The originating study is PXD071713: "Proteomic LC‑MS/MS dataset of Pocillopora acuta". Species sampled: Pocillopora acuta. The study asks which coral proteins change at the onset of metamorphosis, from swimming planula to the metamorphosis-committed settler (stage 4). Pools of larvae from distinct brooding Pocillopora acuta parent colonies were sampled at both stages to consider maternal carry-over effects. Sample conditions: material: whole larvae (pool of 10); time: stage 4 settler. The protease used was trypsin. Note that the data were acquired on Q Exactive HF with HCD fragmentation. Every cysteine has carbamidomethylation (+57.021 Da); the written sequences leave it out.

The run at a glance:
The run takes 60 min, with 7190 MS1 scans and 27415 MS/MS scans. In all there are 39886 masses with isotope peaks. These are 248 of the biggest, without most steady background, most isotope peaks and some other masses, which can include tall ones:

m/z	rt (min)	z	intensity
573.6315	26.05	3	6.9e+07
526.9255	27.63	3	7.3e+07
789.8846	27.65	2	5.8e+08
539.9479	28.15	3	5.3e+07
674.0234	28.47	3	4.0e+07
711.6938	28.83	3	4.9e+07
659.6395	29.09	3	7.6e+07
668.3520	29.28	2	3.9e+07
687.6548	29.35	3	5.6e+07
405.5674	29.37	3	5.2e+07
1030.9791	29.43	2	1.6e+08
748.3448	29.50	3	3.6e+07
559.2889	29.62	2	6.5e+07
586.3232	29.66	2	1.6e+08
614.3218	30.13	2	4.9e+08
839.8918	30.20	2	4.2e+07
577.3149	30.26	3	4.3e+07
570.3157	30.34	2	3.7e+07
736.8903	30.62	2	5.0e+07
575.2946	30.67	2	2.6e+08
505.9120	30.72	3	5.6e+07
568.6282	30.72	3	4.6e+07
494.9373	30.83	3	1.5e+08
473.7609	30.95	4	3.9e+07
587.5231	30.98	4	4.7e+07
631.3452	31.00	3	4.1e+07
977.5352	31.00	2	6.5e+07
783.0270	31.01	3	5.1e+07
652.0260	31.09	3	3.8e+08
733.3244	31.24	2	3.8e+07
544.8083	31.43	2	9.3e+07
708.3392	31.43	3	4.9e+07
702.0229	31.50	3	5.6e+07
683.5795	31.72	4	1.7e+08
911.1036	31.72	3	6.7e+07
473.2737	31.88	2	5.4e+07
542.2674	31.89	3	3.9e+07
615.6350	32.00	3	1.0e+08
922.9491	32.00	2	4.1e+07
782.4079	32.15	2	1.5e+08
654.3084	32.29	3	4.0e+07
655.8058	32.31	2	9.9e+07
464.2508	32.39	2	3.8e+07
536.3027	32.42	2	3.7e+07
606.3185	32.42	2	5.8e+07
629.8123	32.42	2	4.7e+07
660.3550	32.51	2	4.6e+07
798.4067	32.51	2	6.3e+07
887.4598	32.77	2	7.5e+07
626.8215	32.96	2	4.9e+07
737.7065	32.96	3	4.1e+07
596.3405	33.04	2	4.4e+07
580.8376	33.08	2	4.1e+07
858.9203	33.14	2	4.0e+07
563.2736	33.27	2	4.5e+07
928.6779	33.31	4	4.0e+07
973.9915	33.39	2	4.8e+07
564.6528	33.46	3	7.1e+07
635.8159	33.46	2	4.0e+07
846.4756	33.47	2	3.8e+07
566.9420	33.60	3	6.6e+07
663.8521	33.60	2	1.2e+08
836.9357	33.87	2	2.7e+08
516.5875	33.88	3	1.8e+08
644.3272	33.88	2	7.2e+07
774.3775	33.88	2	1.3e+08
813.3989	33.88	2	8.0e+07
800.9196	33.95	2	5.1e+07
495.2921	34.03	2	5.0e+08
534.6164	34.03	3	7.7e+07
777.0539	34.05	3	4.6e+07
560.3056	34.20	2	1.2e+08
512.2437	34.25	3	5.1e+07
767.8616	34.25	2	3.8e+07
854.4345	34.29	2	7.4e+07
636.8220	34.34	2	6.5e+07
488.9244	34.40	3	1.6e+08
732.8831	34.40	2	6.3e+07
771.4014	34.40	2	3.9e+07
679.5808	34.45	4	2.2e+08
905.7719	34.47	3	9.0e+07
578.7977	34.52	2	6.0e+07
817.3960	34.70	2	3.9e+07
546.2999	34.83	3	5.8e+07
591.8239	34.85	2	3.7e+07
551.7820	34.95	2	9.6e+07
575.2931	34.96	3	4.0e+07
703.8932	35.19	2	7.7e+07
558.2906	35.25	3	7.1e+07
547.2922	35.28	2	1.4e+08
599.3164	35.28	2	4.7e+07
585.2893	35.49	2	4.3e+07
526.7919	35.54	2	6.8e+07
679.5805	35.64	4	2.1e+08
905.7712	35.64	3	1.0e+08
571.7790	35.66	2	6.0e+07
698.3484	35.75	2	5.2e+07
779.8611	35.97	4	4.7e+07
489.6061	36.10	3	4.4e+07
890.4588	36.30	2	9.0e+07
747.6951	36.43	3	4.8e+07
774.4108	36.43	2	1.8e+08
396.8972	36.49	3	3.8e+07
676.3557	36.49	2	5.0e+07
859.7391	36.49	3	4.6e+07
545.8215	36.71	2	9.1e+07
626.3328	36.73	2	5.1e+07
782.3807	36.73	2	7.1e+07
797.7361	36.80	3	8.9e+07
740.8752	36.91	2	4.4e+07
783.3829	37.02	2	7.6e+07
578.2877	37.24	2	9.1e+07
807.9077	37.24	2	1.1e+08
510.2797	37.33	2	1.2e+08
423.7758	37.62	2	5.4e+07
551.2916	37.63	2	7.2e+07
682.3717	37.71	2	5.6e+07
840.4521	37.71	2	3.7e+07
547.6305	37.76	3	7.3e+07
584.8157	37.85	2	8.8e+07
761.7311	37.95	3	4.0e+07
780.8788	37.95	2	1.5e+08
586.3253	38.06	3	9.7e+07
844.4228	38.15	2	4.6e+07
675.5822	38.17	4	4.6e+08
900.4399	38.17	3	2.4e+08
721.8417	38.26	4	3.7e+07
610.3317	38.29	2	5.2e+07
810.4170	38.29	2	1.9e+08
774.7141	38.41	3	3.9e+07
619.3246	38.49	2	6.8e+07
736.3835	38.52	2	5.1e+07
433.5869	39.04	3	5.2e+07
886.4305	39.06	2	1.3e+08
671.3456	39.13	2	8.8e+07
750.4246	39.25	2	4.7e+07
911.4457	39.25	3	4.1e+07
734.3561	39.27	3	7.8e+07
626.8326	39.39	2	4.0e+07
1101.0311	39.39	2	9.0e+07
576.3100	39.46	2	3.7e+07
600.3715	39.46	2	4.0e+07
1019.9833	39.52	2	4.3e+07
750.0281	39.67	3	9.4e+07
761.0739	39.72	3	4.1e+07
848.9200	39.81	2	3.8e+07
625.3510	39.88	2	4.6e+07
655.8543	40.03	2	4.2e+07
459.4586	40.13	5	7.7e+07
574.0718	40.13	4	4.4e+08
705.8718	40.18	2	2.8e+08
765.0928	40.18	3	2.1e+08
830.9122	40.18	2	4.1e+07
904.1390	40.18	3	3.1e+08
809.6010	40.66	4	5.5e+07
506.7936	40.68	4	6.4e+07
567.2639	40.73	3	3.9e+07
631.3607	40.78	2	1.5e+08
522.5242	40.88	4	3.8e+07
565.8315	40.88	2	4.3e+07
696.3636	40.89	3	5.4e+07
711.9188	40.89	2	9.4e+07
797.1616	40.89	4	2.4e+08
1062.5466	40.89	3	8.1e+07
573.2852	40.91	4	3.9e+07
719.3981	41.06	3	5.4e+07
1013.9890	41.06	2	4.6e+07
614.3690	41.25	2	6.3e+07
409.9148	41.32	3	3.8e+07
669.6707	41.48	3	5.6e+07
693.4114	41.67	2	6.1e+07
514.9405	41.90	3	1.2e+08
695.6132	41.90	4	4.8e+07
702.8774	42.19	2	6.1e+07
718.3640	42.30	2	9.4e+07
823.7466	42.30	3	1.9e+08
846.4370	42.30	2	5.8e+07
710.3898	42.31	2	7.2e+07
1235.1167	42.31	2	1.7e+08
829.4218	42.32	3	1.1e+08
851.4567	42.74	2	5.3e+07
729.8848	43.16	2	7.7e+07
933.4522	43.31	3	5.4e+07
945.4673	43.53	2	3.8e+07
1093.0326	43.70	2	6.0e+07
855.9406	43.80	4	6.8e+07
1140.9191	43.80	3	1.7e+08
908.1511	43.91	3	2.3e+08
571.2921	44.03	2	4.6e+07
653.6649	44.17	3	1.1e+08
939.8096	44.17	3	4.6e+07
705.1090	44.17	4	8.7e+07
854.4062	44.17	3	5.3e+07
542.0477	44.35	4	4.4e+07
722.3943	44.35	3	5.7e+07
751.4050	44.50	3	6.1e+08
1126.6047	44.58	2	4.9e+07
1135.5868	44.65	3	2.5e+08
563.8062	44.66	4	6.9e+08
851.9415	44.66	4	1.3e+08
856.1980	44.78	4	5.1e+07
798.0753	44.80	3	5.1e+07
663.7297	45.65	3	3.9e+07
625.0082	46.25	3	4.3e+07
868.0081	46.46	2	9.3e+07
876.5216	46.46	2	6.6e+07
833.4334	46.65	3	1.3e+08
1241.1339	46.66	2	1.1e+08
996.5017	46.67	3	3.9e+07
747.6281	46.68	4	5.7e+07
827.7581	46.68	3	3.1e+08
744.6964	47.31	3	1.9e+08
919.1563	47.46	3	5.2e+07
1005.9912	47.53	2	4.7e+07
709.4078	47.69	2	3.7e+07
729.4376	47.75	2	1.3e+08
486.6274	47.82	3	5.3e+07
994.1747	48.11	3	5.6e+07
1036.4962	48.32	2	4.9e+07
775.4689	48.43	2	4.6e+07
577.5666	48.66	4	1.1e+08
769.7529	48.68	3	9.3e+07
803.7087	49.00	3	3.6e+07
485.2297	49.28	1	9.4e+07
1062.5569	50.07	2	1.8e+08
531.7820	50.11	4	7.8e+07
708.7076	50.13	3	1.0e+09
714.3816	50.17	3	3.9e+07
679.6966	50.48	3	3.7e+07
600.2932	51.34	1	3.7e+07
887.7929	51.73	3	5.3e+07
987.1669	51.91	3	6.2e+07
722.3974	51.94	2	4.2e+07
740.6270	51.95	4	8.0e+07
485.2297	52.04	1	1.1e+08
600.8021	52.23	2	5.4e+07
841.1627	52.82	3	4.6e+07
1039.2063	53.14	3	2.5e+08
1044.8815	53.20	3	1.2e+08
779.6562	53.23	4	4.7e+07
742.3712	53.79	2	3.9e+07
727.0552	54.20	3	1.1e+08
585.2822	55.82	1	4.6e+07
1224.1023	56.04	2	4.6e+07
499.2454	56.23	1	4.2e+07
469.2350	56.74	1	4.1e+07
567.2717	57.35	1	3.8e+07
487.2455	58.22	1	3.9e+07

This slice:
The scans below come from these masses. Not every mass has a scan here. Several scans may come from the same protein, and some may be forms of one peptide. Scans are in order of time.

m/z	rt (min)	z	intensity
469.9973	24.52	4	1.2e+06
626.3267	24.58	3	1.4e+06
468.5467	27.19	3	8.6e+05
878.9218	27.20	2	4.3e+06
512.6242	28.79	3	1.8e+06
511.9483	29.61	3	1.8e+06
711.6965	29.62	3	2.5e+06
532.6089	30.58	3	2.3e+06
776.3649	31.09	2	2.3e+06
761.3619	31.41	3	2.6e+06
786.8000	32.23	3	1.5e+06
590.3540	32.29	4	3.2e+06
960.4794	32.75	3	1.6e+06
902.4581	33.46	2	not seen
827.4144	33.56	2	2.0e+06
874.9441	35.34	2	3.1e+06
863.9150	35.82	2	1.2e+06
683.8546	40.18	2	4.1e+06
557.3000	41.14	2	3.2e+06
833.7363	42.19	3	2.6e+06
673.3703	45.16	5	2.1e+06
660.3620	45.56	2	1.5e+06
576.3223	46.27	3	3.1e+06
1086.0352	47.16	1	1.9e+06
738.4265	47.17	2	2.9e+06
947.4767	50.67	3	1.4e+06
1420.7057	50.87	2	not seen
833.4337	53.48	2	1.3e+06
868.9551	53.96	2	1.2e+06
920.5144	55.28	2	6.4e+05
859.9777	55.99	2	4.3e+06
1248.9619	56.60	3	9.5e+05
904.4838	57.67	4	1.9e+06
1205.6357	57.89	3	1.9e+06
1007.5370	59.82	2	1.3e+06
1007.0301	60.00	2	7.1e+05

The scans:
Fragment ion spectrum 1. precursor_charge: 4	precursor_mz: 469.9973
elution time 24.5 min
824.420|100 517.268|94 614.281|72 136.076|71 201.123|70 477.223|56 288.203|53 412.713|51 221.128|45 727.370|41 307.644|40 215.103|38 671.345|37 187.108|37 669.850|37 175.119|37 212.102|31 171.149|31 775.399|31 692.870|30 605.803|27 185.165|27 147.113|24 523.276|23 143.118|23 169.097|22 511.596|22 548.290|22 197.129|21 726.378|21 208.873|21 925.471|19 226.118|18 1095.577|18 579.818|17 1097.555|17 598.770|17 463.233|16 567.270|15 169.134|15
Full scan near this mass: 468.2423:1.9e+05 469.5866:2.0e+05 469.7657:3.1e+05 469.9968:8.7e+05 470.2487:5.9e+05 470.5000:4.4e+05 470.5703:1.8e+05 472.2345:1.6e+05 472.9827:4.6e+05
Matched peaks: y1+ +R at 175.119 | y4+ +CAA at 477.223 | y5+ +H at 614.281 | y5++ at 307.644 | y6+ +L at 727.370 | y7+ +P at 824.420 | y7++ at 412.713 | y8+ +T at 925.471 | y8++ at 463.233 | y10+ +GL at 1095.577 | y10++ at 548.290 | y11++ +D at 605.803 | y12++ +K at 669.850 | y14++ +PN at 775.399 | y14+++ at 517.268 | b2+ +VD at 215.103 | a2+ at 187.108 | int(PN) at 212.102
Top candidate: VDIPNKDGLTPLHCAAR [0.99]
From: Ankyrin (PMEA_00024944, A0AAU9XL53, Pocillopora meandrina)

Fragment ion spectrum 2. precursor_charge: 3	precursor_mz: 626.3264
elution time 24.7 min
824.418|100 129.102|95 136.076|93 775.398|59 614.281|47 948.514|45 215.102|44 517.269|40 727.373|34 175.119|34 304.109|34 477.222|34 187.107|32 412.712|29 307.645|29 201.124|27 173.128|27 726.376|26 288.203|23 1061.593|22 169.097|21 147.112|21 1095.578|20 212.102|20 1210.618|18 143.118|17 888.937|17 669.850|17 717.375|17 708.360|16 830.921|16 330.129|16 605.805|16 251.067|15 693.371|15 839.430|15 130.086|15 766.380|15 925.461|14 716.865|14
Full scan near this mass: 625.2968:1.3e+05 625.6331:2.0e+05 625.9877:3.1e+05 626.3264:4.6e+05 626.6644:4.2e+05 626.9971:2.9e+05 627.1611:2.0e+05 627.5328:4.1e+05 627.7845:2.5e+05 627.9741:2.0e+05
The same neutral mass as scan 1, in a different charge state and at about the same time. Shared peaks include scan 1's y7+, y7++, y8+, y10+, y11++, y12++, y14++ and y14+++.
Matched peaks: y1+ +R at 175.119 | y4+ +CAA at 477.222 | y5+ +H at 614.281 | y5++ at 307.645 | y6+ +L at 727.373 | y7+ +P at 824.418 | y7++ at 412.712 | y8+ +T at 925.461 | y10+ +GL at 1095.578 | y11++ +D at 605.805 | y12++ +K at 669.850 | y14++ +PN at 775.398 | y14+++ at 517.269 | b2+ +VD at 215.102 | b8+ at 839.430 | a2+ at 187.107 | int(PN) at 212.102
Top candidate: VDIPNKDGLTPLHCAAR [0.99]
From: Ankyrin (PMEA_00024944, A0AAU9XL53, Pocillopora meandrina)

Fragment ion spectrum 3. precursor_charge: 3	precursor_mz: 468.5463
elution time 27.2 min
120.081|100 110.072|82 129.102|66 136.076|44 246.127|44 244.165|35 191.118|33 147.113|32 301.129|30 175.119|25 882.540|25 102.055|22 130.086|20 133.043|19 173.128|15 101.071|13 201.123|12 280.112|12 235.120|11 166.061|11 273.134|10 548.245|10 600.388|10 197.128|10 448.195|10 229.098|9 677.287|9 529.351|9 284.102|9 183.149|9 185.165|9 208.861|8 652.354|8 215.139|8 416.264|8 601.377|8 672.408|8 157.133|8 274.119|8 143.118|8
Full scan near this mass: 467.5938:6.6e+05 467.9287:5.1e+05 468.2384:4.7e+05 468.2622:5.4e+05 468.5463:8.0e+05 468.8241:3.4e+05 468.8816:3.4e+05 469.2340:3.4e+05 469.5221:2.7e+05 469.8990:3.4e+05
Matched peaks: y1+ +K at 147.113 | y2+ +P at 244.165 | b2+ +CI at 274.119 | y1-H2O+ at 129.102 | y1-NH3+ at 130.086 | a1+ at 133.043 | a2+ at 246.127 | int(PV) at 197.128 | int(HP) at 235.120 | imm H at 110.072 | imm F at 120.081
Top candidate: CICFMDHPVPK [0.90]
From: Rab GDP dissociation inhibitor (PMEA_00005161, A0AAU9WFB0, Pocillopora meandrina)

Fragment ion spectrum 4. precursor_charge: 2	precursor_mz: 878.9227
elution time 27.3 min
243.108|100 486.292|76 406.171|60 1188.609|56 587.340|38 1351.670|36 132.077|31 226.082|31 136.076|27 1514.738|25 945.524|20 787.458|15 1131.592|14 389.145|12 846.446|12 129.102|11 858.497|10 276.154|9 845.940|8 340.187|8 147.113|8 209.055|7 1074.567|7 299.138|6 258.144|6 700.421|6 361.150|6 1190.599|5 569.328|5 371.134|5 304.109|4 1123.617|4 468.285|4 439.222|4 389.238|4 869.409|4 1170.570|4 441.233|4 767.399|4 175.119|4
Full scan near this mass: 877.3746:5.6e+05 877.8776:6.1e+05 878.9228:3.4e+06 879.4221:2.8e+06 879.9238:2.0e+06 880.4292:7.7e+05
Matched peaks: y1+ +K at 147.113 | y2+ +E at 276.154 | y3+ +L at 389.238 | y4+ +P at 486.292 | y5+ +T at 587.340 | y6+ +I at 700.421 | y7+ +S at 787.458 | y8+ +A at 858.497 | y9+ +S at 945.524 | y10+ +E at 1074.567 | y11+ +G at 1131.592 | y12+ +G at 1188.609 | y13+ +Y at 1351.670 | y14+ +Y at 1514.738 | b2+ +NQ at 243.108 | b3+ +Y at 406.171 | y1-H2O+ at 129.102 | y2-H2O+ at 258.144 | y4-H2O+ at 468.285 | y5-H2O+ at 569.328 | b2-NH3+ at 226.082 | b3-NH3+ at 389.145 | int(PLE) at 340.187 | int(TPLE) at 441.233 | imm Y at 136.076
Top candidate: NQYYGGESASITPLEK [0.99]
From: Rab GDP dissociation inhibitor (PMEA_00005161, A0AAU9WFB0, Pocillopora meandrina)

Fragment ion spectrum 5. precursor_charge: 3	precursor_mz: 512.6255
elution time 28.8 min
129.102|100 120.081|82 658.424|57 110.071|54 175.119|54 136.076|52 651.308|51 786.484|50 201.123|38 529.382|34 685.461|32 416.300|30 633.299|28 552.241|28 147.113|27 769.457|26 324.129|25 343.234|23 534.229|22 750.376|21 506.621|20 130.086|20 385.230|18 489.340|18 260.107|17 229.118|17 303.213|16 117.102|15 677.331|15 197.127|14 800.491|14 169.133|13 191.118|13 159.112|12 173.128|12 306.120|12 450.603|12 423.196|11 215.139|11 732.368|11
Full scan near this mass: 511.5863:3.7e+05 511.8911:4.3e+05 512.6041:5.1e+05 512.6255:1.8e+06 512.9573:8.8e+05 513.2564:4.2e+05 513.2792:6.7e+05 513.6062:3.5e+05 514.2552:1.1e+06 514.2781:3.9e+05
Matched peaks: y1+ +R at 175.119 | y2+ +K at 303.213 | y3+ +L at 416.300 | y4+ +L at 529.382 | y5+ +E at 658.424 | y6+ +Q at 786.484 | y11+++ at 450.603 | b3+ +EGH at 324.129 | b4+ +V at 423.196 | b5+ +E at 552.241 | b6+ +V at 651.308 | b7+ +V at 750.376 | y6-NH3+ at 769.457 | y6-NH3++ at 385.230 | b3-H2O+ at 306.120 | b5-H2O+ at 534.229 | b6-H2O+ at 633.299 | b7-H2O+ at 732.368 | prec-H2O+++ at 506.621 | int(VE-CO) at 201.123 | int(VE) at 229.118 | imm H at 110.071
Top candidate: EGHVEVVQELLKR [0.90]
From: Ankyrin (PMEA_00024944, A0AAU9XL53, Pocillopora meandrina)

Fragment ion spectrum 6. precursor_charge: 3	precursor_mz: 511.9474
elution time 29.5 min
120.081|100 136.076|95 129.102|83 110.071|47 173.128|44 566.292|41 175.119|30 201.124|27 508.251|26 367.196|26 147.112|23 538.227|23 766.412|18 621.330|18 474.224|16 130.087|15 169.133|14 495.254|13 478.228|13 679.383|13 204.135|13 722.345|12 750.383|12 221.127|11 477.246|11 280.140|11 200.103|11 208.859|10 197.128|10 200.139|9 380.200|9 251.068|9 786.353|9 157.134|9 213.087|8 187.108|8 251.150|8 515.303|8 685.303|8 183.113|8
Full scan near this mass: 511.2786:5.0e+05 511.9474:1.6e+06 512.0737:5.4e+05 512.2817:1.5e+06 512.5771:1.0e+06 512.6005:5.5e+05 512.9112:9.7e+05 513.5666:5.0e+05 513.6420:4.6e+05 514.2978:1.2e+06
Matched peaks: y1+ +K at 147.112 | y2+ +G at 204.135 | y3+ +Y at 367.196 | y4+ +Q at 495.254 | y5+ +A at 566.292 | y7+ +SL at 766.412 | y1-H2O+ at 129.102 | y1-NH3+ at 130.087 | y2-NH3+ at 187.108 | y4-H2O+ at 477.246 | y4-NH3+ at 478.228 | b3-H2O++ at 169.133 | imm Y at 136.076
Top candidate: IKLYSYSLAQYGK [0.99]
From: Rab GDP dissociation inhibitor (PMEA_00005161, A0AAU9WFB0, Pocillopora meandrina)
Probably co-isolated: AAHLDIETFTM(ox)DR, 3+, precursor 512.58. Ions: y1+ at 175.119 | b3+ at 280.140 | b5+ at 508.251 | y4+ at 538.227 | b6+ at 621.330

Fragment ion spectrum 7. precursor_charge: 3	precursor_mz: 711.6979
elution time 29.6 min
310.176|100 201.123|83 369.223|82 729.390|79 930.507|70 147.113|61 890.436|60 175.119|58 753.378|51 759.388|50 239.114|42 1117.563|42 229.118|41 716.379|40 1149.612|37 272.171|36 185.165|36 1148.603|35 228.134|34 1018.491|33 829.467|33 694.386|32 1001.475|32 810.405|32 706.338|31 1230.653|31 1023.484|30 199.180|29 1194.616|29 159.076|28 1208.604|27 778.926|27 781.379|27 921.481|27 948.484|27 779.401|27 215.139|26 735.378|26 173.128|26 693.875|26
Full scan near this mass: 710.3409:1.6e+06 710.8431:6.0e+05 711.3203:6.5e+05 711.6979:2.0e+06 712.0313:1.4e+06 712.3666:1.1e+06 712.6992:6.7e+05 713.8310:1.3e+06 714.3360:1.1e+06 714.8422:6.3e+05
Matched peaks: y1+ +K at 147.113 | y2+ +Y at 310.176 | y7+ at 753.378 | y8+ +H at 890.436 | y9+ +Q at 1018.491 | y10+ +V at 1117.563 | y11+ +L at 1230.653 | y13++ +GV at 693.875 | y14++ +A at 729.390 | y15++ +V at 778.926 | y9-NH3+ at 1001.475 | y18-NH3++ at 948.484 | int(VAG) at 228.134
Top candidate: YGNQNVAGVLVQHGASIDYK [0.99]
From: Ankyrin (PMEA_00024944, A0AAU9XL53, Pocillopora meandrina)

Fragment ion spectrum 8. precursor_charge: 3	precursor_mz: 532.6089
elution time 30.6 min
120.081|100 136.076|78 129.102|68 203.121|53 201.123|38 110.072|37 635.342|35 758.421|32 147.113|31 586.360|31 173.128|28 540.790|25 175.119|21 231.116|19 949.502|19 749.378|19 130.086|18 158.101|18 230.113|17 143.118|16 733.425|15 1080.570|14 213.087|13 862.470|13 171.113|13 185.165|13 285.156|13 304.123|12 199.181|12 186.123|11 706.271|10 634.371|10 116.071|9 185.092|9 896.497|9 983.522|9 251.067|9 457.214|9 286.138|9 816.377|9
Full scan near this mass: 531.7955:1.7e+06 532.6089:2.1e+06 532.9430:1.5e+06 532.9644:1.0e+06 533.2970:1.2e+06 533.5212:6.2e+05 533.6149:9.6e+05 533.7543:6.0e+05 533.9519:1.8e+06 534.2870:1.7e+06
Matched peaks: y1+ +K at 147.113 | y5+ at 586.360 | y6+ +F at 733.425 | y7+ +Y at 896.497 | y8+ +S at 983.522 | y9+ +P at 1080.570 | y9++ at 540.790 | b2+ +MV at 231.116 | y1-H2O+ at 129.102 | y1-NH3+ at 130.086 | a2+ at 203.121 | int(IG-CO) at 143.118 | int(IG) at 171.113 | int(PS) at 185.092 | int(DP) at 213.087 | int(IGD) at 286.138 | imm F at 120.081 | imm Y at 136.076
Top candidate: MVIGDPSYFPDKVK [0.99]
From: Rab GDP dissociation inhibitor (PMEA_00005161, A0AAU9WFB0, Pocillopora meandrina)

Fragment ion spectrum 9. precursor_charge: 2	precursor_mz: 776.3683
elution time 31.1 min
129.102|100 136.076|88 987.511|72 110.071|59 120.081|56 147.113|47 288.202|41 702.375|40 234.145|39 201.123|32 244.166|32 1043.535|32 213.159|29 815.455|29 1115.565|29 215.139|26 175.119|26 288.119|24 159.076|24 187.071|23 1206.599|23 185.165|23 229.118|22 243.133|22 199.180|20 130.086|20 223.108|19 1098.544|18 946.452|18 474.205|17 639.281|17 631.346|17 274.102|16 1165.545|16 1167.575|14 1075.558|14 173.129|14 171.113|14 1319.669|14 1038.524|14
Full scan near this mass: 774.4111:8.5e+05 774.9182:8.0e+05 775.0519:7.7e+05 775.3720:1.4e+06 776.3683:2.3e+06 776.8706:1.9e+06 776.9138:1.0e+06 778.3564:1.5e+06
Matched peaks: y1+ +R at 175.119 | y2+ +L at 288.202 | y5+ +LDD at 631.346 | y6+ +A at 702.375 | y7+ +I at 815.455 | y9+ +GD at 987.511 | y10+ +Q at 1115.565 | b2+ +GE at 187.071 | b3+ +S at 274.102 | y10-NH3+ at 1098.544 | a2+ at 159.076 | imm Y at 136.076
Top candidate: GESYQGDIALDDLR [0.99]
From: MAM domain-containing protein (pdam_00005078, A0A3M6T6D4, Pocillopora damicornis)

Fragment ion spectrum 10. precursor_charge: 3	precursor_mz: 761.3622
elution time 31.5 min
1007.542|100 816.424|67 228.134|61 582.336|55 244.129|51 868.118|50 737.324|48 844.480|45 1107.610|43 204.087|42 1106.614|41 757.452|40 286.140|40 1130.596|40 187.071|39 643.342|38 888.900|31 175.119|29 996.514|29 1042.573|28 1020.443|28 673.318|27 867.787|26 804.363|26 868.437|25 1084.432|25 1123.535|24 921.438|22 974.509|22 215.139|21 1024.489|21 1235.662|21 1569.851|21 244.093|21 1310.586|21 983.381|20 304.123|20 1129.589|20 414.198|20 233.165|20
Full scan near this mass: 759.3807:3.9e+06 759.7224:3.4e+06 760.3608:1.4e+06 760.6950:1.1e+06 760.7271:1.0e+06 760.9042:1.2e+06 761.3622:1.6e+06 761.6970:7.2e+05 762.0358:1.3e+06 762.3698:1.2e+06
Matched peaks: y1+ +R at 175.119 | y6+ at 737.324 | y8+ +DM at 983.381 | y9+ +T at 1084.432 | b8+ at 816.424 | y7-CH4SO+ at 804.363 | y9-CH4SO+ at 1020.443 | b10-H2O+ at 996.514
Top candidate: IPSAVGYQPTLATDMGTM(ox)QER [0.85]
From: ATP synthase subunit beta (pdam_00005794, A0A3M6UVD6, Pocillopora damicornis)

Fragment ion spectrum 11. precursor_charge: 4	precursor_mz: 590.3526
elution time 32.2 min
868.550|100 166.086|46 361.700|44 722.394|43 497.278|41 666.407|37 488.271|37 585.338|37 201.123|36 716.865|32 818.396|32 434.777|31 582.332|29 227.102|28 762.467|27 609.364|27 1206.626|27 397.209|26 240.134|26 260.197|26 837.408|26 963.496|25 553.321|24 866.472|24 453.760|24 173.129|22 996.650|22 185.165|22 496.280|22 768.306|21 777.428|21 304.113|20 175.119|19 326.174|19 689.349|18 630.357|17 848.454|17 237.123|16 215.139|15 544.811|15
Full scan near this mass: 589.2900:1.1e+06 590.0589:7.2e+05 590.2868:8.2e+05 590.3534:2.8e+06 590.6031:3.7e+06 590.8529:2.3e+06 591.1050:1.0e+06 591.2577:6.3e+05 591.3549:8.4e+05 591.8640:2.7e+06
Matched peaks: y2+ +LK at 260.197 | y8+ at 868.550 | y8++ at 434.777 | y9+ +K at 996.650 | y15++ at 762.467 | b6+ at 585.338 | b7+ +H at 722.394 | b7++ at 361.700 | b9++ +IA at 453.760 | b10++ +S at 497.278 | b10-H2O++ at 488.271 | b11-H2O++ at 544.811 | int(PAVE) at 397.209 | int(PAVEVL) at 609.364
Top candidate: KGNTALHIASLAGQKPAVEVLLK [0.90]
From: Ankyrin (PMEA_00024944, A0AAU9XL53, Pocillopora meandrina)

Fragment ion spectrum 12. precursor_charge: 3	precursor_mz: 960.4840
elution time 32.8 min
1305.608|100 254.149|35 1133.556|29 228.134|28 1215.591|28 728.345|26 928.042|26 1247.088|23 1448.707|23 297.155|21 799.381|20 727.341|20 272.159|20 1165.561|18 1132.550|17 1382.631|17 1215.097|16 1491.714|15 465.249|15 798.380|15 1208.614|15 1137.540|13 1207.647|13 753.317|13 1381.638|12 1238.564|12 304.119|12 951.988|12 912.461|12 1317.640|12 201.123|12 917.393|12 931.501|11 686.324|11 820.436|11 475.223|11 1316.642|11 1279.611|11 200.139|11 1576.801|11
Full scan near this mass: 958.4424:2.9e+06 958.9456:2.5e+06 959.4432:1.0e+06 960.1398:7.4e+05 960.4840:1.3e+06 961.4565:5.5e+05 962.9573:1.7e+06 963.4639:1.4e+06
Matched peaks: y4+ at 475.223 | y6+ +YD at 753.317 | y10+ at 1238.564 | y12+ +PI at 1448.707 | y13+ +K at 1576.801 | y20++ at 1165.561 | y21++ +Y at 1247.088 | b2+ +LS at 201.123 | b3+ +A at 272.159 | b15++ at 820.436 | y20-CH4SO++ at 1133.556 | b3-H2O+ at 254.149
Top candidate: LSAIYGGTYM(ox)LDKPIEDIKYDENGR picked at isotope +2 [0.90]
From: Rab GDP dissociation inhibitor (PMEA_00005161, A0AAU9WFB0, Pocillopora meandrina)

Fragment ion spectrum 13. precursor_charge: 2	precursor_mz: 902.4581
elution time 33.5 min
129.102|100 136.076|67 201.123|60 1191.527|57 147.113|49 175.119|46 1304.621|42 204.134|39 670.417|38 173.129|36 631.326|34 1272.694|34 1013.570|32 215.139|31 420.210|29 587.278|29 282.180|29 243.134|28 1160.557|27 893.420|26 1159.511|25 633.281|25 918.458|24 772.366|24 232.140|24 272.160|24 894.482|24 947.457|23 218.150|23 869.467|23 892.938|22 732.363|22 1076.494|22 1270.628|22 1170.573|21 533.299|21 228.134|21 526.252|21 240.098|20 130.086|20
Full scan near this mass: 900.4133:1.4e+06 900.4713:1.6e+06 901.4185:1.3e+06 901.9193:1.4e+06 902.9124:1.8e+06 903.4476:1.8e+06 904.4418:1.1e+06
Matched peaks: y1+ +K at 147.113 | y2+ +A at 218.150 | y6+ at 631.326 | y11+ at 1159.511 | b3+ +VAT at 272.160 | b12+ at 1270.628 | y1-H2O+ at 129.102 | y1-NH3+ at 130.086 | y2-NH3+ at 201.123
Top candidate: VATFLLDNNANPNAMAK [0.90]
From: Ankyrin (PMEA_00024944, A0AAU9XL53, Pocillopora meandrina)

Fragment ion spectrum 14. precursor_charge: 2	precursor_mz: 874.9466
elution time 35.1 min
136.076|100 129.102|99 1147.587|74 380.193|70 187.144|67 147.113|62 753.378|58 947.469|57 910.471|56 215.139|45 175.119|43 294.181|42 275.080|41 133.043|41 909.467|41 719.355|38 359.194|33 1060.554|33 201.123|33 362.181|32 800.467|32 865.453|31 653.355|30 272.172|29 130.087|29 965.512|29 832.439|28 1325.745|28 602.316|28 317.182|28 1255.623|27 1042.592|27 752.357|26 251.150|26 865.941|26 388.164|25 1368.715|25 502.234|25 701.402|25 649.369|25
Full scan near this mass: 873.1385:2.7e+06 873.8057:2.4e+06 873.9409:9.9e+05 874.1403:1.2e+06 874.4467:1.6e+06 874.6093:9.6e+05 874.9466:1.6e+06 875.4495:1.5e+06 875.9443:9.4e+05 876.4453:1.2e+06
Matched peaks: y1+ +K at 147.113 | y6+ at 719.355 | y7+ +L at 832.439 | y8+ +D at 947.469 | y9+ +I at 1060.554 | y10+ +S at 1147.587 | b2+ +TI at 215.139 | y1-H2O+ at 129.102 | y1-NH3+ at 130.087 | a2+ at 187.144 | prec-H2O++ at 865.941 | int(ICN) at 388.164 | imm C(cam) at 133.043
Top candidate: TICNLSIDLSEENLK [0.90]
From: Ankyrin (PMEA_00024944, A0AAU9XL53, Pocillopora meandrina)

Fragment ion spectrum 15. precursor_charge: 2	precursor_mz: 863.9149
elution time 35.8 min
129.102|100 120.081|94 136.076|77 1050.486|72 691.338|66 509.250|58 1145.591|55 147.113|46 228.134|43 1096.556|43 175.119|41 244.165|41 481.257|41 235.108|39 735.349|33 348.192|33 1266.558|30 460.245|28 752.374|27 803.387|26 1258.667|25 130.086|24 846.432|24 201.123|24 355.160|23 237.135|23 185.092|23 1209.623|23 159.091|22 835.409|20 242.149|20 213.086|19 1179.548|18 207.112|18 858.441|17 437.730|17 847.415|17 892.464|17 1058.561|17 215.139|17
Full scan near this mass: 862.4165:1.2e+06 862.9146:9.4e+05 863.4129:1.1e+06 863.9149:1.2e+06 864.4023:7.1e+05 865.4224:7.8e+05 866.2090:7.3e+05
Matched peaks: y1+ +R at 175.119 | y7+ at 691.338 | y10+ +PFD at 1050.486 | y12+ +SE at 1266.558 | b2+ +AY at 235.108 | b3+ +L at 348.192 | a2+ at 207.112 | imm F at 120.081 | imm Y at 136.076
Top candidate: AYLLSEPFDPTSSSGR [0.90]
From: MAM domain-containing protein (pdam_00005078, A0A3M6T6D4, Pocillopora damicornis)

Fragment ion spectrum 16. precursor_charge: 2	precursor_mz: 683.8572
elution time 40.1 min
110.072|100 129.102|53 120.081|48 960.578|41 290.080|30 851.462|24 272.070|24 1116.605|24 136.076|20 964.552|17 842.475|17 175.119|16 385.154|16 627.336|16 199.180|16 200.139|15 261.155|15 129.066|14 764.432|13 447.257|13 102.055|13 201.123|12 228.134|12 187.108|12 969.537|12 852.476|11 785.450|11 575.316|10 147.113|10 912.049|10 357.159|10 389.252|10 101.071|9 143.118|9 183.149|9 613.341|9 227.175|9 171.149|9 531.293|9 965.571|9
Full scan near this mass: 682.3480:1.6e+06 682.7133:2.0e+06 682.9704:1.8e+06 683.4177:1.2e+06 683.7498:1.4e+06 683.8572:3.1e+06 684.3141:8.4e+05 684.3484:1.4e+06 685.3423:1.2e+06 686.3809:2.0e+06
Matched peaks: y1+ +K at 147.113 | y2+ +N at 261.155 | y4+ +SV at 447.257 | y7+ +GFL at 764.432 | y8+ +S at 851.462 | y9+ +L at 964.552 | b2+ +EC at 290.080 | y1-H2O+ at 129.102 | b2-H2O+ at 272.070 | b3-H2O+ at 385.154 | a1+ at 102.055 | imm F at 120.081
Top candidate: ECILSGFLSVNK [0.99]
From: Rab GDP dissociation inhibitor (PMEA_00005161, A0AAU9WFB0, Pocillopora meandrina)

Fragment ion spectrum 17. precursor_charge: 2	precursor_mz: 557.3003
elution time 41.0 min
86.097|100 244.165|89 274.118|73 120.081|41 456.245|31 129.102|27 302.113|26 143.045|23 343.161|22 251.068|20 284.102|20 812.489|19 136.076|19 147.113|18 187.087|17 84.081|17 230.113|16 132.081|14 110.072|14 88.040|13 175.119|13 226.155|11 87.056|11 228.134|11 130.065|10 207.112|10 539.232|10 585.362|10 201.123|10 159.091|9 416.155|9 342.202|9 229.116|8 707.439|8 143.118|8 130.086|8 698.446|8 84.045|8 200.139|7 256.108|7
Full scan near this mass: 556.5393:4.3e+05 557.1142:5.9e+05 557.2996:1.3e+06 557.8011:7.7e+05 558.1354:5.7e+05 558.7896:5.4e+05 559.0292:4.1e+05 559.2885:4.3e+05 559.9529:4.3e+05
Matched peaks: y1+ +K at 147.113 | y2+ +P at 244.165 | y5+ +DLI at 585.362 | y6+ +I at 698.446 | y7+ +N at 812.489 | b2+ +DW at 302.113 | b3+ +N at 416.155 | y1-H2O+ at 129.102 | y1-NH3+ at 130.086 | y2-H2O+ at 226.155 | b2-H2O+ at 284.102 | a1+ at 88.040 | a2+ at 274.118 | int(NI-CO) at 200.139 | int(ID-CO) at 201.123 | int(NI) at 228.134 | int(ID) at 229.116 | int(IDL) at 342.202 | int(NID) at 343.161 | int(NIDL) at 456.245 | imm K-NH3 at 84.081 | imm L/I at 86.097 | imm N at 87.056 | imm W at 159.091
Top candidate: DWNIDLIPK [0.99]
From: Rab GDP dissociation inhibitor (PMEA_00005161, A0AAU9WFB0, Pocillopora meandrina)

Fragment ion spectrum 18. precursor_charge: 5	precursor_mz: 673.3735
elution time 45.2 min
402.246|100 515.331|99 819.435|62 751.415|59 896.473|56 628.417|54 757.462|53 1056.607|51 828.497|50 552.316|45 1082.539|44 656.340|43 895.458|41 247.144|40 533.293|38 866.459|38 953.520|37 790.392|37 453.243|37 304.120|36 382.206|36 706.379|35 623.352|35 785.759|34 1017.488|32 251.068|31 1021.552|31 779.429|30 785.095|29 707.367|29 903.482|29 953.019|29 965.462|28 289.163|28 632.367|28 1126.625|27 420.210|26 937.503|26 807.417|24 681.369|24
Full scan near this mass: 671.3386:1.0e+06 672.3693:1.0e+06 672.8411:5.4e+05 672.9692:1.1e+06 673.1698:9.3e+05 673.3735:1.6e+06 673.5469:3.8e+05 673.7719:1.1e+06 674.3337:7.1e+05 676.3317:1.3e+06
Matched peaks: y2+ +NR at 289.163 | y3+ +L at 402.246 | y4+ +L at 515.331 | y5+ +L at 628.417 | y6+ +E at 757.462 | y7+ +A at 828.497 | y9+ +DI at 1056.607 | y16++ at 896.473 | y17++ +I at 953.019 | y18++ +H at 1021.552 | y18+++ at 681.369 | y20++ +PL at 1126.625 | y20+++ at 751.415 | y21+++ +T at 785.095 | b4+ at 382.206 | b5+ +A at 453.243 | b6+ +V at 552.316 | b7+ +A at 623.352 | b10+ +TNG at 895.458 | b24+++ at 807.417 | b8-H2O+ at 706.379 | b8-NH3+ at 707.367 | y17++ M+1 at 953.520
Top candidate: APVNAVATNGLTPLHIAAHYGHVDIAELLLNR picked at isotope +2 [0.90] or APVNAVATN(deam)GLTPLHIAAHYGHVDIAELLLNR picked at isotope +1 [0.05]
The extra dalton could be deamidation or an isotope peak.
From: Ankyrin (PMEA_00024944, A0AAU9XL53, Pocillopora meandrina)

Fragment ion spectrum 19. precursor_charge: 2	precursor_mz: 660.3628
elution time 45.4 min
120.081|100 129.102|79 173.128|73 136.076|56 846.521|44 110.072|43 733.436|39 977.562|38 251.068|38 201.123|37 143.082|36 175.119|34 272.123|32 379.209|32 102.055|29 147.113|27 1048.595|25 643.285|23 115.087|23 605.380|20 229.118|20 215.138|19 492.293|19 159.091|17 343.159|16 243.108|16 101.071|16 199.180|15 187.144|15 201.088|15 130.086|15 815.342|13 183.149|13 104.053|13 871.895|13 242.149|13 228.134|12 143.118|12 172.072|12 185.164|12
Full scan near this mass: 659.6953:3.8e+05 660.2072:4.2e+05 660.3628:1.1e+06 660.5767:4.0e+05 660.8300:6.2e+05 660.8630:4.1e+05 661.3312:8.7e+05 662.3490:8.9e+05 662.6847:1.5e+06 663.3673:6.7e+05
Matched peaks: y1+ +R at 175.119 | y3+ +GF at 379.209 | y4+ +I at 492.293 | y5+ +L at 605.380 | y6+ +Q at 733.436 | y7+ +L at 846.521 | y8+ +M at 977.562 | y9+ +A at 1048.595 | b2+ +AA at 143.082 | b3+ +E at 272.123 | b4+ +A at 343.159 | a2+ at 115.087 | int(AE) at 201.088 | int(LQ) at 242.149 | imm Q at 101.071 | imm E at 102.055 | imm M at 104.053 | imm F at 120.081
Top candidate: AAEAMLQLIGFR [0.99]
From: DRBM domain-containing protein (pdam_00009454, A0A3M6TG98, Pocillopora damicornis)

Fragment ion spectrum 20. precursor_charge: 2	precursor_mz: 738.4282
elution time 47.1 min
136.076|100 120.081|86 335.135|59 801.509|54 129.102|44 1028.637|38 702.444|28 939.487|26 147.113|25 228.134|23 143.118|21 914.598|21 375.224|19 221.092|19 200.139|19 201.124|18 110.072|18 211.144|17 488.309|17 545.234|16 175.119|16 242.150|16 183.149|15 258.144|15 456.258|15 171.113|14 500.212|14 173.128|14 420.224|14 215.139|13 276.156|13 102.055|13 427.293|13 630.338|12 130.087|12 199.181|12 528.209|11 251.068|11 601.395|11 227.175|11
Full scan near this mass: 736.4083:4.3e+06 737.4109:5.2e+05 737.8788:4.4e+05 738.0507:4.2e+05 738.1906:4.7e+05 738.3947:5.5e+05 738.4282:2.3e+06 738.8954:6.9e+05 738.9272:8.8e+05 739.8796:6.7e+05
Matched peaks: y1+ +K at 147.113 | y2+ +E at 276.156 | y3+ +V at 375.224 | y4+ +L at 488.309 | y5+ +L at 601.395 | y6+ +T at 702.444 | y7+ +V at 801.509 | y8+ +I at 914.598 | y9+ +N at 1028.637 | b2+ +YG at 221.092 | b3+ +N at 335.135 | y1-H2O+ at 129.102 | y1-NH3+ at 130.087 | y2-H2O+ at 258.144 | b5-NH3+ at 545.234 | int(VT-CO) at 173.128 | int(LL-CO) at 199.181 | int(NL-CO) at 200.139 | int(VT) at 201.124 | int(TL) at 215.139 | int(LL) at 227.175 | int(NL) at 228.134 | int(IVTL) at 427.293 | imm E at 102.055 | imm Y at 136.076
Top candidate: YGNLNIVTLLVEK [0.99]
From: Ankyrin (PMEA_00024944, A0AAU9XL53, Pocillopora meandrina)

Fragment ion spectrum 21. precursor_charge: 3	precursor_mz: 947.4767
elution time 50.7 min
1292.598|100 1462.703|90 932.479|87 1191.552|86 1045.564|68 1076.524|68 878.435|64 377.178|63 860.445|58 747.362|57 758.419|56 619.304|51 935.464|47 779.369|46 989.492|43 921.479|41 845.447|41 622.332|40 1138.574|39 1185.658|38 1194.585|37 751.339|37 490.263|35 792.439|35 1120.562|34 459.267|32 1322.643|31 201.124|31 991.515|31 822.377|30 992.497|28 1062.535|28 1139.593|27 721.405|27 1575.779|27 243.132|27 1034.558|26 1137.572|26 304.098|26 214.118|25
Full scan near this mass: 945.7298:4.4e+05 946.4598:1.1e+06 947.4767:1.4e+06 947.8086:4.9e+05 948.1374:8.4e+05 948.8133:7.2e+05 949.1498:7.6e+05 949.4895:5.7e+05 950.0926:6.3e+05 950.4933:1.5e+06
Matched peaks: y3+ +SDR at 377.178 | y4+ +I at 490.263 | y5+ +E at 619.304 | y6+ +Q at 747.362 | y7+ +L at 860.445 | y8+ +E at 989.492 | y9+ +S at 1076.524 | y10+ +D at 1191.552 | y11+ +T at 1292.598 | y13+ +GL at 1462.703 | y14+ +L at 1575.779 | b2+ +NV at 214.118 | b11+ at 1137.572 | b7-NH3+ at 751.339 | b8-NH3+ at 822.377 | b9-NH3+ at 935.464 | int(IS) at 201.124 | int(EL) at 243.132
Top candidate: NVGPDWVALGQQLGLTDSELQEISDR [0.99]
From: Ankyrin (PMEA_00024944, A0AAU9XL53, Pocillopora meandrina)

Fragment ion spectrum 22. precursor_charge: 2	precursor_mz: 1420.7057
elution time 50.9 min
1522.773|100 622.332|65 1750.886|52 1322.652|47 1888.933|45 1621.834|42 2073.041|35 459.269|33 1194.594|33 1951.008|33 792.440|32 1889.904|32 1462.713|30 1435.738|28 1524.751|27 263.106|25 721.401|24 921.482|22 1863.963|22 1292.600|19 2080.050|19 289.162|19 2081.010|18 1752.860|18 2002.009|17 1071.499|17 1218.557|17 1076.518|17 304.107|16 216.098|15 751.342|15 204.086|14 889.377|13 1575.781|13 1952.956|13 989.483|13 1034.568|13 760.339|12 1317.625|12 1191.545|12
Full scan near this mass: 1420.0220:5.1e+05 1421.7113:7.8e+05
Same neutral mass as scan 21, in a different charge state and at about the same time. Recurring here: that scan's y8+, y9+, y10+, y11+, y13+ and y14+.
Matched peaks: y8+ at 989.483 | y9+ +S at 1076.518 | y10+ +D at 1191.545 | y11+ +T at 1292.600 | y13+ +GL at 1462.713 | y14+ +L at 1575.781 | y17+ +GQQ at 1888.933 | y18+ +L at 2002.009 | y19+ +A at 2073.041 | b14+ at 1435.738 | b7-NH3+ at 751.342
Top candidate: NVGPDWVALGQQLGLTDSELQEISDR [0.90]
From: Ankyrin (PMEA_00024944, A0AAU9XL53, Pocillopora meandrina)
Probably co-isolated: SGAITGDSAESLEVSIQCLEAVYGINR, 2+, precursor 1420.19. Ions: b3+ at 216.098 | y2+ at 289.162 | y4+ at 459.269 | y5+ at 622.332 | y6+ at 721.401 | y7+ at 792.440 | y8+ at 921.482 | y9+ at 1034.568 | y10+ at 1194.594 | y11+ at 1322.652 | y13+ at 1522.773 | y14+ at 1621.834 | y15+ at 1750.886 | y16+ at 1863.963

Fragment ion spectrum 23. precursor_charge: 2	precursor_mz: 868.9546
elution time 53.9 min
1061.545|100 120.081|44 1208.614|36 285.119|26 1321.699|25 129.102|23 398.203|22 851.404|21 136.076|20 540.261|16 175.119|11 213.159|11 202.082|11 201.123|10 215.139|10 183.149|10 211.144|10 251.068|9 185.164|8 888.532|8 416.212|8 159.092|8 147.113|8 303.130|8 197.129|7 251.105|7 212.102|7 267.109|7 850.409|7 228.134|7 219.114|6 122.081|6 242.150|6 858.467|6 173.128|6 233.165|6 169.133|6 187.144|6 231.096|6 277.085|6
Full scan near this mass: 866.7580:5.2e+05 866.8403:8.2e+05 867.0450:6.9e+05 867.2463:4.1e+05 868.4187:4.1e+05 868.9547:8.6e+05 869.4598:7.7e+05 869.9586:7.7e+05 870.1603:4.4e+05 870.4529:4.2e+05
Matched peaks: y1+ +R at 175.119 | y4+ +FMS at 540.261 | y7+ +PVD at 851.404 | y9+ +PL at 1061.545 | y10+ +F at 1208.614 | y11+ +L at 1321.699 | b2+ +NS at 202.082 | b3+ +T at 303.130 | b4+ +I at 416.212 | b3-H2O+ at 285.119 | b4-H2O+ at 398.203 | int(PV-CO) at 169.133 | int(PL-CO) at 183.149 | int(TI-CO) at 187.144 | int(PV) at 197.129 | int(PL) at 211.144 | int(TI) at 215.139 | imm F at 120.081
Top candidate: NSTILFPLPVDFMSR [0.99]
From: Band 7 domain-containing protein (pdam_00010691, A0A3M6T778, Pocillopora damicornis)

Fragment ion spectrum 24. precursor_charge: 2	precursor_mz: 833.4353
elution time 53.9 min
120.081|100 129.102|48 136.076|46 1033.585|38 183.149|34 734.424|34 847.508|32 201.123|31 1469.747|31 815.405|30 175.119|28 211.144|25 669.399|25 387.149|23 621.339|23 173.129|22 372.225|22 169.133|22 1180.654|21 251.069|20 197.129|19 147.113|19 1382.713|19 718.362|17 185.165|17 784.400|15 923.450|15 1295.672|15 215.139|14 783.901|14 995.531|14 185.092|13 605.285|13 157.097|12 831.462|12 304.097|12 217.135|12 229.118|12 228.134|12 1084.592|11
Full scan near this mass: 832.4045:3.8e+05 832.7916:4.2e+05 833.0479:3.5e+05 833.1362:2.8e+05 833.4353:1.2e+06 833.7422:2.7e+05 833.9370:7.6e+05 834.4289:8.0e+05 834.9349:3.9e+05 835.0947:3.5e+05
Matched peaks: y1+ +R at 175.119 | y5+ at 621.339 | y6+ +I at 734.424 | y7+ +I at 847.508 | y8+ +W at 1033.585 | y9+ +F at 1180.654 | y10+ +D at 1295.672 | y11+ +S at 1382.713 | y12+ +S at 1469.747 | y13++ +P at 783.901 | b2+ +VP at 197.129 | a2+ at 169.133 | int(PS-CO) at 157.097 | int(PS) at 185.092 | int(PSSD) at 387.149 | imm F at 120.081 | y13++ M+1 at 784.400
Top candidate: VPSSDFWIIFEGIR [0.99]
From: MAM domain-containing protein (pdam_00005078, A0A3M6T6D4, Pocillopora damicornis)

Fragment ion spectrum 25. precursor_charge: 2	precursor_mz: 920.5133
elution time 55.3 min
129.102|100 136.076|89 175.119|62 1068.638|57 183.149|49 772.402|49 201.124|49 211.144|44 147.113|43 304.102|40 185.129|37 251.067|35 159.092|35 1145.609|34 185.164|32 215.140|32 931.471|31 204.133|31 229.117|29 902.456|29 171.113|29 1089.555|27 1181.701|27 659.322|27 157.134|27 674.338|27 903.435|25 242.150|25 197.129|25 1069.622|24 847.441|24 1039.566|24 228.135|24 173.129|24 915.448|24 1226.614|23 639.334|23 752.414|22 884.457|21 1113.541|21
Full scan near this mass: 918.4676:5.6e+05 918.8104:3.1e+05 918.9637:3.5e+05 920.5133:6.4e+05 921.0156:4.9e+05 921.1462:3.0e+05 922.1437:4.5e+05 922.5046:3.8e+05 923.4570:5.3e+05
Matched peaks: y1+ +K at 147.113 | y2+ +G at 204.133 | y10+ at 1068.638 | y11+ +L at 1181.701 | b6+ at 659.322 | b7+ +L at 772.402 | b10+ +PDE at 1113.541 | b11+ +L at 1226.614 | y1-H2O+ at 129.102 | imm W at 159.092
Top candidate: KSDAAWLPDELLALIGK [0.90]
From: Ankyrin (PMEA_00024944, A0AAU9XL53, Pocillopora meandrina)

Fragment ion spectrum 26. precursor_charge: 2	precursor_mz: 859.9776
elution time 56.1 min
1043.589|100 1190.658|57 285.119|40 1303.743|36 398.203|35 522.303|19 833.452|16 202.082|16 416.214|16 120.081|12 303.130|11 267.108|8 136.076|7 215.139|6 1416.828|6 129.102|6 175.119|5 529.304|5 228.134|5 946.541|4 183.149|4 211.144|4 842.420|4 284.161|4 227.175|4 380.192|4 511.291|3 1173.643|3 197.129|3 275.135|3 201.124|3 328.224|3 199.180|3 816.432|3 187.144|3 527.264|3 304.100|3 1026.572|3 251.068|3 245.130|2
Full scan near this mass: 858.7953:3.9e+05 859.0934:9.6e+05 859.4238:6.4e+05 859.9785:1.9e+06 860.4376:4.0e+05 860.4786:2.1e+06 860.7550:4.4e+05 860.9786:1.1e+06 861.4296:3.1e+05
Matched peaks: y1+ +R at 175.119 | y4+ +FLS at 522.303 | y7+ +PVD at 833.452 | y8+ +L at 946.541 | y9+ +P at 1043.589 | y10+ +F at 1190.658 | y11+ +I at 1303.743 | y12+ +I at 1416.828 | b2+ +NS at 202.082 | b3+ +T at 303.130 | b4+ +I at 416.214 | b5+ +I at 529.304 | y7-NH3+ at 816.432 | y9-NH3+ at 1026.572 | b3-H2O+ at 285.119 | b4-H2O+ at 398.203 | b5-H2O+ at 511.291 | a3+ at 275.135 | int(PL-CO) at 183.149 | int(TI-CO) at 187.144 | int(PV) at 197.129 | int(II-CO) at 199.180 | int(LS) at 201.124 | int(PL) at 211.144 | int(TI) at 215.139 | int(II) at 227.175 | int(FP) at 245.130 | int(TII) at 328.224 | imm F at 120.081
Top candidate: NSTIIFPLPVDFLSR [0.99]
From: Band 7 domain-containing protein (pdam_00010691, A0A3M6T778, Pocillopora damicornis)

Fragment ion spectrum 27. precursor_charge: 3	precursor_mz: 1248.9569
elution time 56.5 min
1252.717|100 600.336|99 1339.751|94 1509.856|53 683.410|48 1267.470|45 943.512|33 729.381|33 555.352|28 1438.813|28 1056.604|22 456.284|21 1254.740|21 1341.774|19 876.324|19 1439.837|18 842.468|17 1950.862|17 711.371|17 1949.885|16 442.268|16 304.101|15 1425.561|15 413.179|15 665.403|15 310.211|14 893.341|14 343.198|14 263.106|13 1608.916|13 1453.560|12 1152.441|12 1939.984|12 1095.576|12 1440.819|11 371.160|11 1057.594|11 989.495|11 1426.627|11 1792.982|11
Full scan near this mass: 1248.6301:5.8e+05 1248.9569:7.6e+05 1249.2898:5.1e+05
Matched peaks: y5+ at 600.336 | y6+ +E at 729.381 | y7+ +I at 842.468 | y8+ +T at 943.512 | y9+ +L at 1056.604 | y11+ +PV at 1252.717 | y12+ +S at 1339.751 | y13+ +V at 1438.813 | y14+ +A at 1509.856 | y15+ +V at 1608.916 | b4+ at 456.284 | b5+ +V at 555.352 | b6+ +Q at 683.410 | b10+ at 1095.576 | b17+ at 1949.885 | y6-H2O+ at 711.371 | b3-H2O+ at 310.211 | b6-H2O+ at 665.403 | int(DF) at 263.106 | int(TLQ) at 343.198 | int(TLQV) at 442.268
Top candidate: ITLQVQPADESFNDFEDWVAVSPVLTIEPQDLK picked at isotope +1 [0.45] or ITLQVQPADESFN(deam)DFEDWVAVSPVLTIEPQDLK [0.45]
The extra dalton could be deamidation or an isotope peak.
From: Ankyrin (PMEA_00024944, A0AAU9XL53, Pocillopora meandrina)

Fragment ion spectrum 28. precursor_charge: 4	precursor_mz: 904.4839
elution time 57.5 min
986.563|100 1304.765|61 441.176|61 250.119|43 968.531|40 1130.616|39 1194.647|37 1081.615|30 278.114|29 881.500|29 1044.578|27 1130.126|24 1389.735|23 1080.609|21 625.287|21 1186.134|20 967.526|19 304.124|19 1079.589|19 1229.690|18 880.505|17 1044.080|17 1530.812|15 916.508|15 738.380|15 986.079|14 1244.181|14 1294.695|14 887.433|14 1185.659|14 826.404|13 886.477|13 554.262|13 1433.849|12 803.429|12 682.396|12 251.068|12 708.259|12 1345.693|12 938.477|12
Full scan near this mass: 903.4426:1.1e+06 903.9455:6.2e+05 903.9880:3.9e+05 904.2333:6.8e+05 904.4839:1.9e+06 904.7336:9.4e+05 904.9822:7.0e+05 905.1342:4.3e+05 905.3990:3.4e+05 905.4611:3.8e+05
Matched peaks: y6+ at 682.396 | y12+ at 1304.765 | y18++ at 986.563 | y19++ +D at 1044.080 | y20++ +A at 1079.589 | y21++ +T at 1130.126 | y22++ +E at 1194.647 | y23++ +V at 1244.181 | y24++ +T at 1294.695 | b2+ +NY at 278.114 | b3+ +Y at 441.176 | b4+ +I at 554.262 | b5+ +A at 625.287 | b6+ +I at 738.380 | y22-NH3++ at 1186.134 | a2+ at 250.119 | y19++ M+1 at 1044.578
Top candidate: NYYIAIVSTTVETADPEAELKPALDLLGHVIEK picked at isotope +2 [0.90]
From: a variant or close relative of Rab GDP dissociation inhibitor (PMEA_00005161, A0AAU9WFB0, Pocillopora meandrina)

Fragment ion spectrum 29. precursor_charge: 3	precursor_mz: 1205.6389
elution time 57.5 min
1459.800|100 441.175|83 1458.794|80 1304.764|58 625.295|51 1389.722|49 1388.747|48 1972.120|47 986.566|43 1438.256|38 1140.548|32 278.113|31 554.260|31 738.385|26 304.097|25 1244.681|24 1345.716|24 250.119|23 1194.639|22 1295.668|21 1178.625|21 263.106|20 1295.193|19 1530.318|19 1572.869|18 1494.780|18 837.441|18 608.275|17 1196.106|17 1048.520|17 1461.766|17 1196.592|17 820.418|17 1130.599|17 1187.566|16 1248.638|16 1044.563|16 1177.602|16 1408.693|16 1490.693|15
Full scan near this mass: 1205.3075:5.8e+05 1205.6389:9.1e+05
Matched peaks: y12+ at 1304.764 | y18+ at 1972.120 | y18++ at 986.566 | y22++ at 1194.639 | y26++ at 1388.747 | y27++ +V at 1438.256 | y29++ +AI at 1530.318 | b2+ +NY at 278.113 | b3+ +Y at 441.175 | b4+ +I at 554.260 | b5+ +A at 625.295 | b6+ +I at 738.385 | b7+ +V at 837.441 | b24++ at 1295.668 | b28++ at 1494.780 | b5-NH3+ at 608.275 | b7-NH3+ at 820.418 | a2+ at 250.119
Top candidate: NYYIAIVSTTVETADPEAELKPALDLLGHVIEK picked at isotope +2 [0.90]
From: a variant or close relative of Rab GDP dissociation inhibitor (PMEA_00005161, A0AAU9WFB0, Pocillopora meandrina)

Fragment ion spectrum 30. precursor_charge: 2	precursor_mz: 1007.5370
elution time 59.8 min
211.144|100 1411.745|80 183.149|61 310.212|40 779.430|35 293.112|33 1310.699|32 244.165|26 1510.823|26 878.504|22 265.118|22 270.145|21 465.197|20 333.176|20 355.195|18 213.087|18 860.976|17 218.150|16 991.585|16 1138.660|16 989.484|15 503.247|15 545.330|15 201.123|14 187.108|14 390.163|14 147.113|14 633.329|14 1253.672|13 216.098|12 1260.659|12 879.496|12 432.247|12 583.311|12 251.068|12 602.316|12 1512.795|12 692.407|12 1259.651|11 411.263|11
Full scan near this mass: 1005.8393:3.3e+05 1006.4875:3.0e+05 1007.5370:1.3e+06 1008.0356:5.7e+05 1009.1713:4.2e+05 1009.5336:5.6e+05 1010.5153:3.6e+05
Matched peaks: y1+ +K at 147.113 | y2+ +A at 218.150 | y3+ +D at 333.176 | y4+ +V at 432.247 | y5+ +L at 545.330 | y6+ +F at 692.407 | y7+ +S at 779.430 | y8+ +V at 878.504 | y9+ +L at 991.585 | y10+ +F at 1138.660 | y11+ +D at 1253.672 | y12+ +G at 1310.699 | y13+ +T at 1411.745 | y14+ +V at 1510.823 | y16++ +PL at 860.976 | b2+ +YE at 293.112 | b3+ +P at 390.163 | b4+ +L at 503.247 | b5+ +V at 602.316 | y2-NH3+ at 201.123 | a2+ at 265.118 | int(PL-CO) at 183.149 | int(VS) at 187.108 | int(PL) at 211.144 | int(PLV) at 310.212 | int(PLVT) at 411.263 | int(PLVTGD) at 583.311
Top candidate: YEPLVTGDFLVSFLVDAK picked at isotope +1 [0.99]
From: Ankyrin (PMEA_00024944, A0AAU9XL53, Pocillopora meandrina)

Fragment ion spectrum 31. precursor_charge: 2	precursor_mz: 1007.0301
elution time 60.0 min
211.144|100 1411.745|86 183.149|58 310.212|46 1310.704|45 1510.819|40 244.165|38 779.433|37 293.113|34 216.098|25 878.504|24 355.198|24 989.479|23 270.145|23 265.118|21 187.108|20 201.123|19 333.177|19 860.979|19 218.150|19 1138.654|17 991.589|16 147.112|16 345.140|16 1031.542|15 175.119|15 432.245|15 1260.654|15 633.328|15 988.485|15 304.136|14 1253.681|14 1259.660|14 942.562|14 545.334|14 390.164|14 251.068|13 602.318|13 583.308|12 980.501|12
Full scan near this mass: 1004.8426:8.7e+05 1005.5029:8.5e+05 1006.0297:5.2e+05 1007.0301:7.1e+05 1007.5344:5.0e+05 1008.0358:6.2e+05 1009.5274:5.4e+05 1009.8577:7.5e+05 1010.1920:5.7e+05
Matched peaks: y1+ +K at 147.112 | y2+ +A at 218.150 | y3+ +D at 333.177 | y4+ +V at 432.245 | y5+ +L at 545.334 | y7+ +SF at 779.433 | y8+ +V at 878.504 | y9+ +L at 991.589 | y10+ +F at 1138.654 | y11+ +D at 1253.681 | y12+ +G at 1310.704 | y13+ +T at 1411.745 | y14+ +V at 1510.819 | y16++ +PL at 860.979 | b2+ +YE at 293.113 | b3+ +P at 390.164 | b5+ +LV at 602.318 | y2-NH3+ at 201.123 | a2+ at 265.118 | int(PL-CO) at 183.149 | int(VS) at 187.108 | int(PL) at 211.144 | int(PLV) at 310.212 | int(PLVTGD) at 583.308
Top candidate: YEPLVTGDFLVSFLVDAK [0.99]
From: Ankyrin (PMEA_00024944, A0AAU9XL53, Pocillopora meandrina)

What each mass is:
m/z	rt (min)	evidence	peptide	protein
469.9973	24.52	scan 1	VDIPNKDGLTPLHCAAR	Ankyrin (A0AAU9XL53)
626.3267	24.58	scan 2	VDIPNKDGLTPLHCAAR	Ankyrin (A0AAU9XL53)
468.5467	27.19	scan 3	CICFMDHPVPK	Rab GDP dissociation inhibitor (A0AAU9WFB0)
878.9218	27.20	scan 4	NQYYGGESASITPLEK	Rab GDP dissociation inhibitor (A0AAU9WFB0)
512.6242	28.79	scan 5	EGHVEVVQELLKR	Ankyrin (A0AAU9XL53)
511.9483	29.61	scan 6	IKLYSYSLAQYGK	Rab GDP dissociation inhibitor (A0AAU9WFB0)
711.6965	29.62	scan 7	YGNQNVAGVLVQHGASIDYK	Ankyrin (A0AAU9XL53)
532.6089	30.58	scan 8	MVIGDPSYFPDKVK	Rab GDP dissociation inhibitor (A0AAU9WFB0)
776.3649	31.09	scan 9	GESYQGDIALDDLR	MAM domain-containing protein (A0A3M6T6D4)
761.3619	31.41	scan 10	IPSAVGYQPTLATDMGTM(ox)QER	ATP synthase subunit beta (A0A3M6UVD6)
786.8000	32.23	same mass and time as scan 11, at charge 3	KGNTALHIASLAGQKPAVEVLLK	Ankyrin (A0AAU9XL53)
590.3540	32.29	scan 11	KGNTALHIASLAGQKPAVEVLLK	Ankyrin (A0AAU9XL53)
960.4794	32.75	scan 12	LSAIYGGTYM(ox)LDKPIEDIKYDENGR picked at isotope +2	Rab GDP dissociation inhibitor (A0AAU9WFB0)
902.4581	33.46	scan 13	VATFLLDNNANPNAMAK	Ankyrin (A0AAU9XL53)
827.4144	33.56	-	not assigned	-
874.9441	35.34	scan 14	TICNLSIDLSEENLK	Ankyrin (A0AAU9XL53)
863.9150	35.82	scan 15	AYLLSEPFDPTSSSGR	MAM domain-containing protein (A0A3M6T6D4)
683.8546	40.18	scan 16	ECILSGFLSVNK	Rab GDP dissociation inhibitor (A0AAU9WFB0)
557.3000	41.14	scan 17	DWNIDLIPK	Rab GDP dissociation inhibitor (A0AAU9WFB0)
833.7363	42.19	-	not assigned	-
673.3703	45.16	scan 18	APVNAVATNGLTPLHIAAHYGHVDIAELLLNR picked at isotope +2	Ankyrin (A0AAU9XL53)
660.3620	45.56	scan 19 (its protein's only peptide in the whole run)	AAEAMLQLIGFR	DRBM domain-containing protein (A0A3M6TG98) (rests on one peptide)
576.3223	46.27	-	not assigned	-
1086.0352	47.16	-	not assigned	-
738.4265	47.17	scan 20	YGNLNIVTLLVEK	Ankyrin (A0AAU9XL53)
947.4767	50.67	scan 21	NVGPDWVALGQQLGLTDSELQEISDR	Ankyrin (A0AAU9XL53)
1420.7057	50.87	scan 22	NVGPDWVALGQQLGLTDSELQEISDR	Ankyrin (A0AAU9XL53)
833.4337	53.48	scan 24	VPSSDFWIIFEGIR	MAM domain-containing protein (A0A3M6T6D4)
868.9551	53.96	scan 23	NSTILFPLPVDFMSR	Band 7 domain-containing protein (A0A3M6T778)
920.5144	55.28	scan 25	KSDAAWLPDELLALIGK	Ankyrin (A0AAU9XL53)
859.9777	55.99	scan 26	NSTIIFPLPVDFLSR	Band 7 domain-containing protein (A0A3M6T778)
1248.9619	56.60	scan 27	ITLQVQPADESFNDFEDWVAVSPVLTIEPQDLK picked at isotope +1 (uncertain)	Ankyrin (A0AAU9XL53)
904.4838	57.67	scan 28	NYYIAIVSTTVETADPEAELKPALDLLGHVIEK picked at isotope +2	a variant or close relative of Rab GDP dissociation inhibitor (A0AAU9WFB0)
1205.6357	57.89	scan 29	NYYIAIVSTTVETADPEAELKPALDLLGHVIEK picked at isotope +2	a variant or close relative of Rab GDP dissociation inhibitor (A0AAU9WFB0)
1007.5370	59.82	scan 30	YEPLVTGDFLVSFLVDAK picked at isotope +1	Ankyrin (A0AAU9XL53)
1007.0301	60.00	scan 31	YEPLVTGDFLVSFLVDAK	Ankyrin (A0AAU9XL53)

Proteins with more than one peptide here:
- Scans 1, 2, 5, 7, 11, 13, 14, 18, 20, 21, 22, 25, 27, 30 and 31: 12 peptides of Ankyrin (PMEA_00024944, A0AAU9XL53, Pocillopora meandrina). These scans cover residues 53-65, 75-97, 216-235, 250-262, 266-282, 330-361, 585-601, 943-960, 1140-1172 and 1391-1448 of its 1654 residues.
- Scans 3, 4, 6, 8, 12, 16, 17, 28 and 29: 8 peptides of Rab GDP dissociation inhibitor (PMEA_00005161, A0AAU9WFB0, Pocillopora meandrina) or of its close relatives.
- Scans 9, 15 and 24: 3 peptides of MAM domain-containing protein (pdam_00005078, A0A3M6T6D4, Pocillopora damicornis). These scans cover residues 1152-1165, 3300-3315 and 4707-4720 of its 9298 residues.
- Scans 23 and 26: 2 peptides of Band 7 domain-containing protein (pdam_00010691, A0A3M6T778, Pocillopora damicornis). These scans cover residues 557-571 and 820-834 of its 841 residues.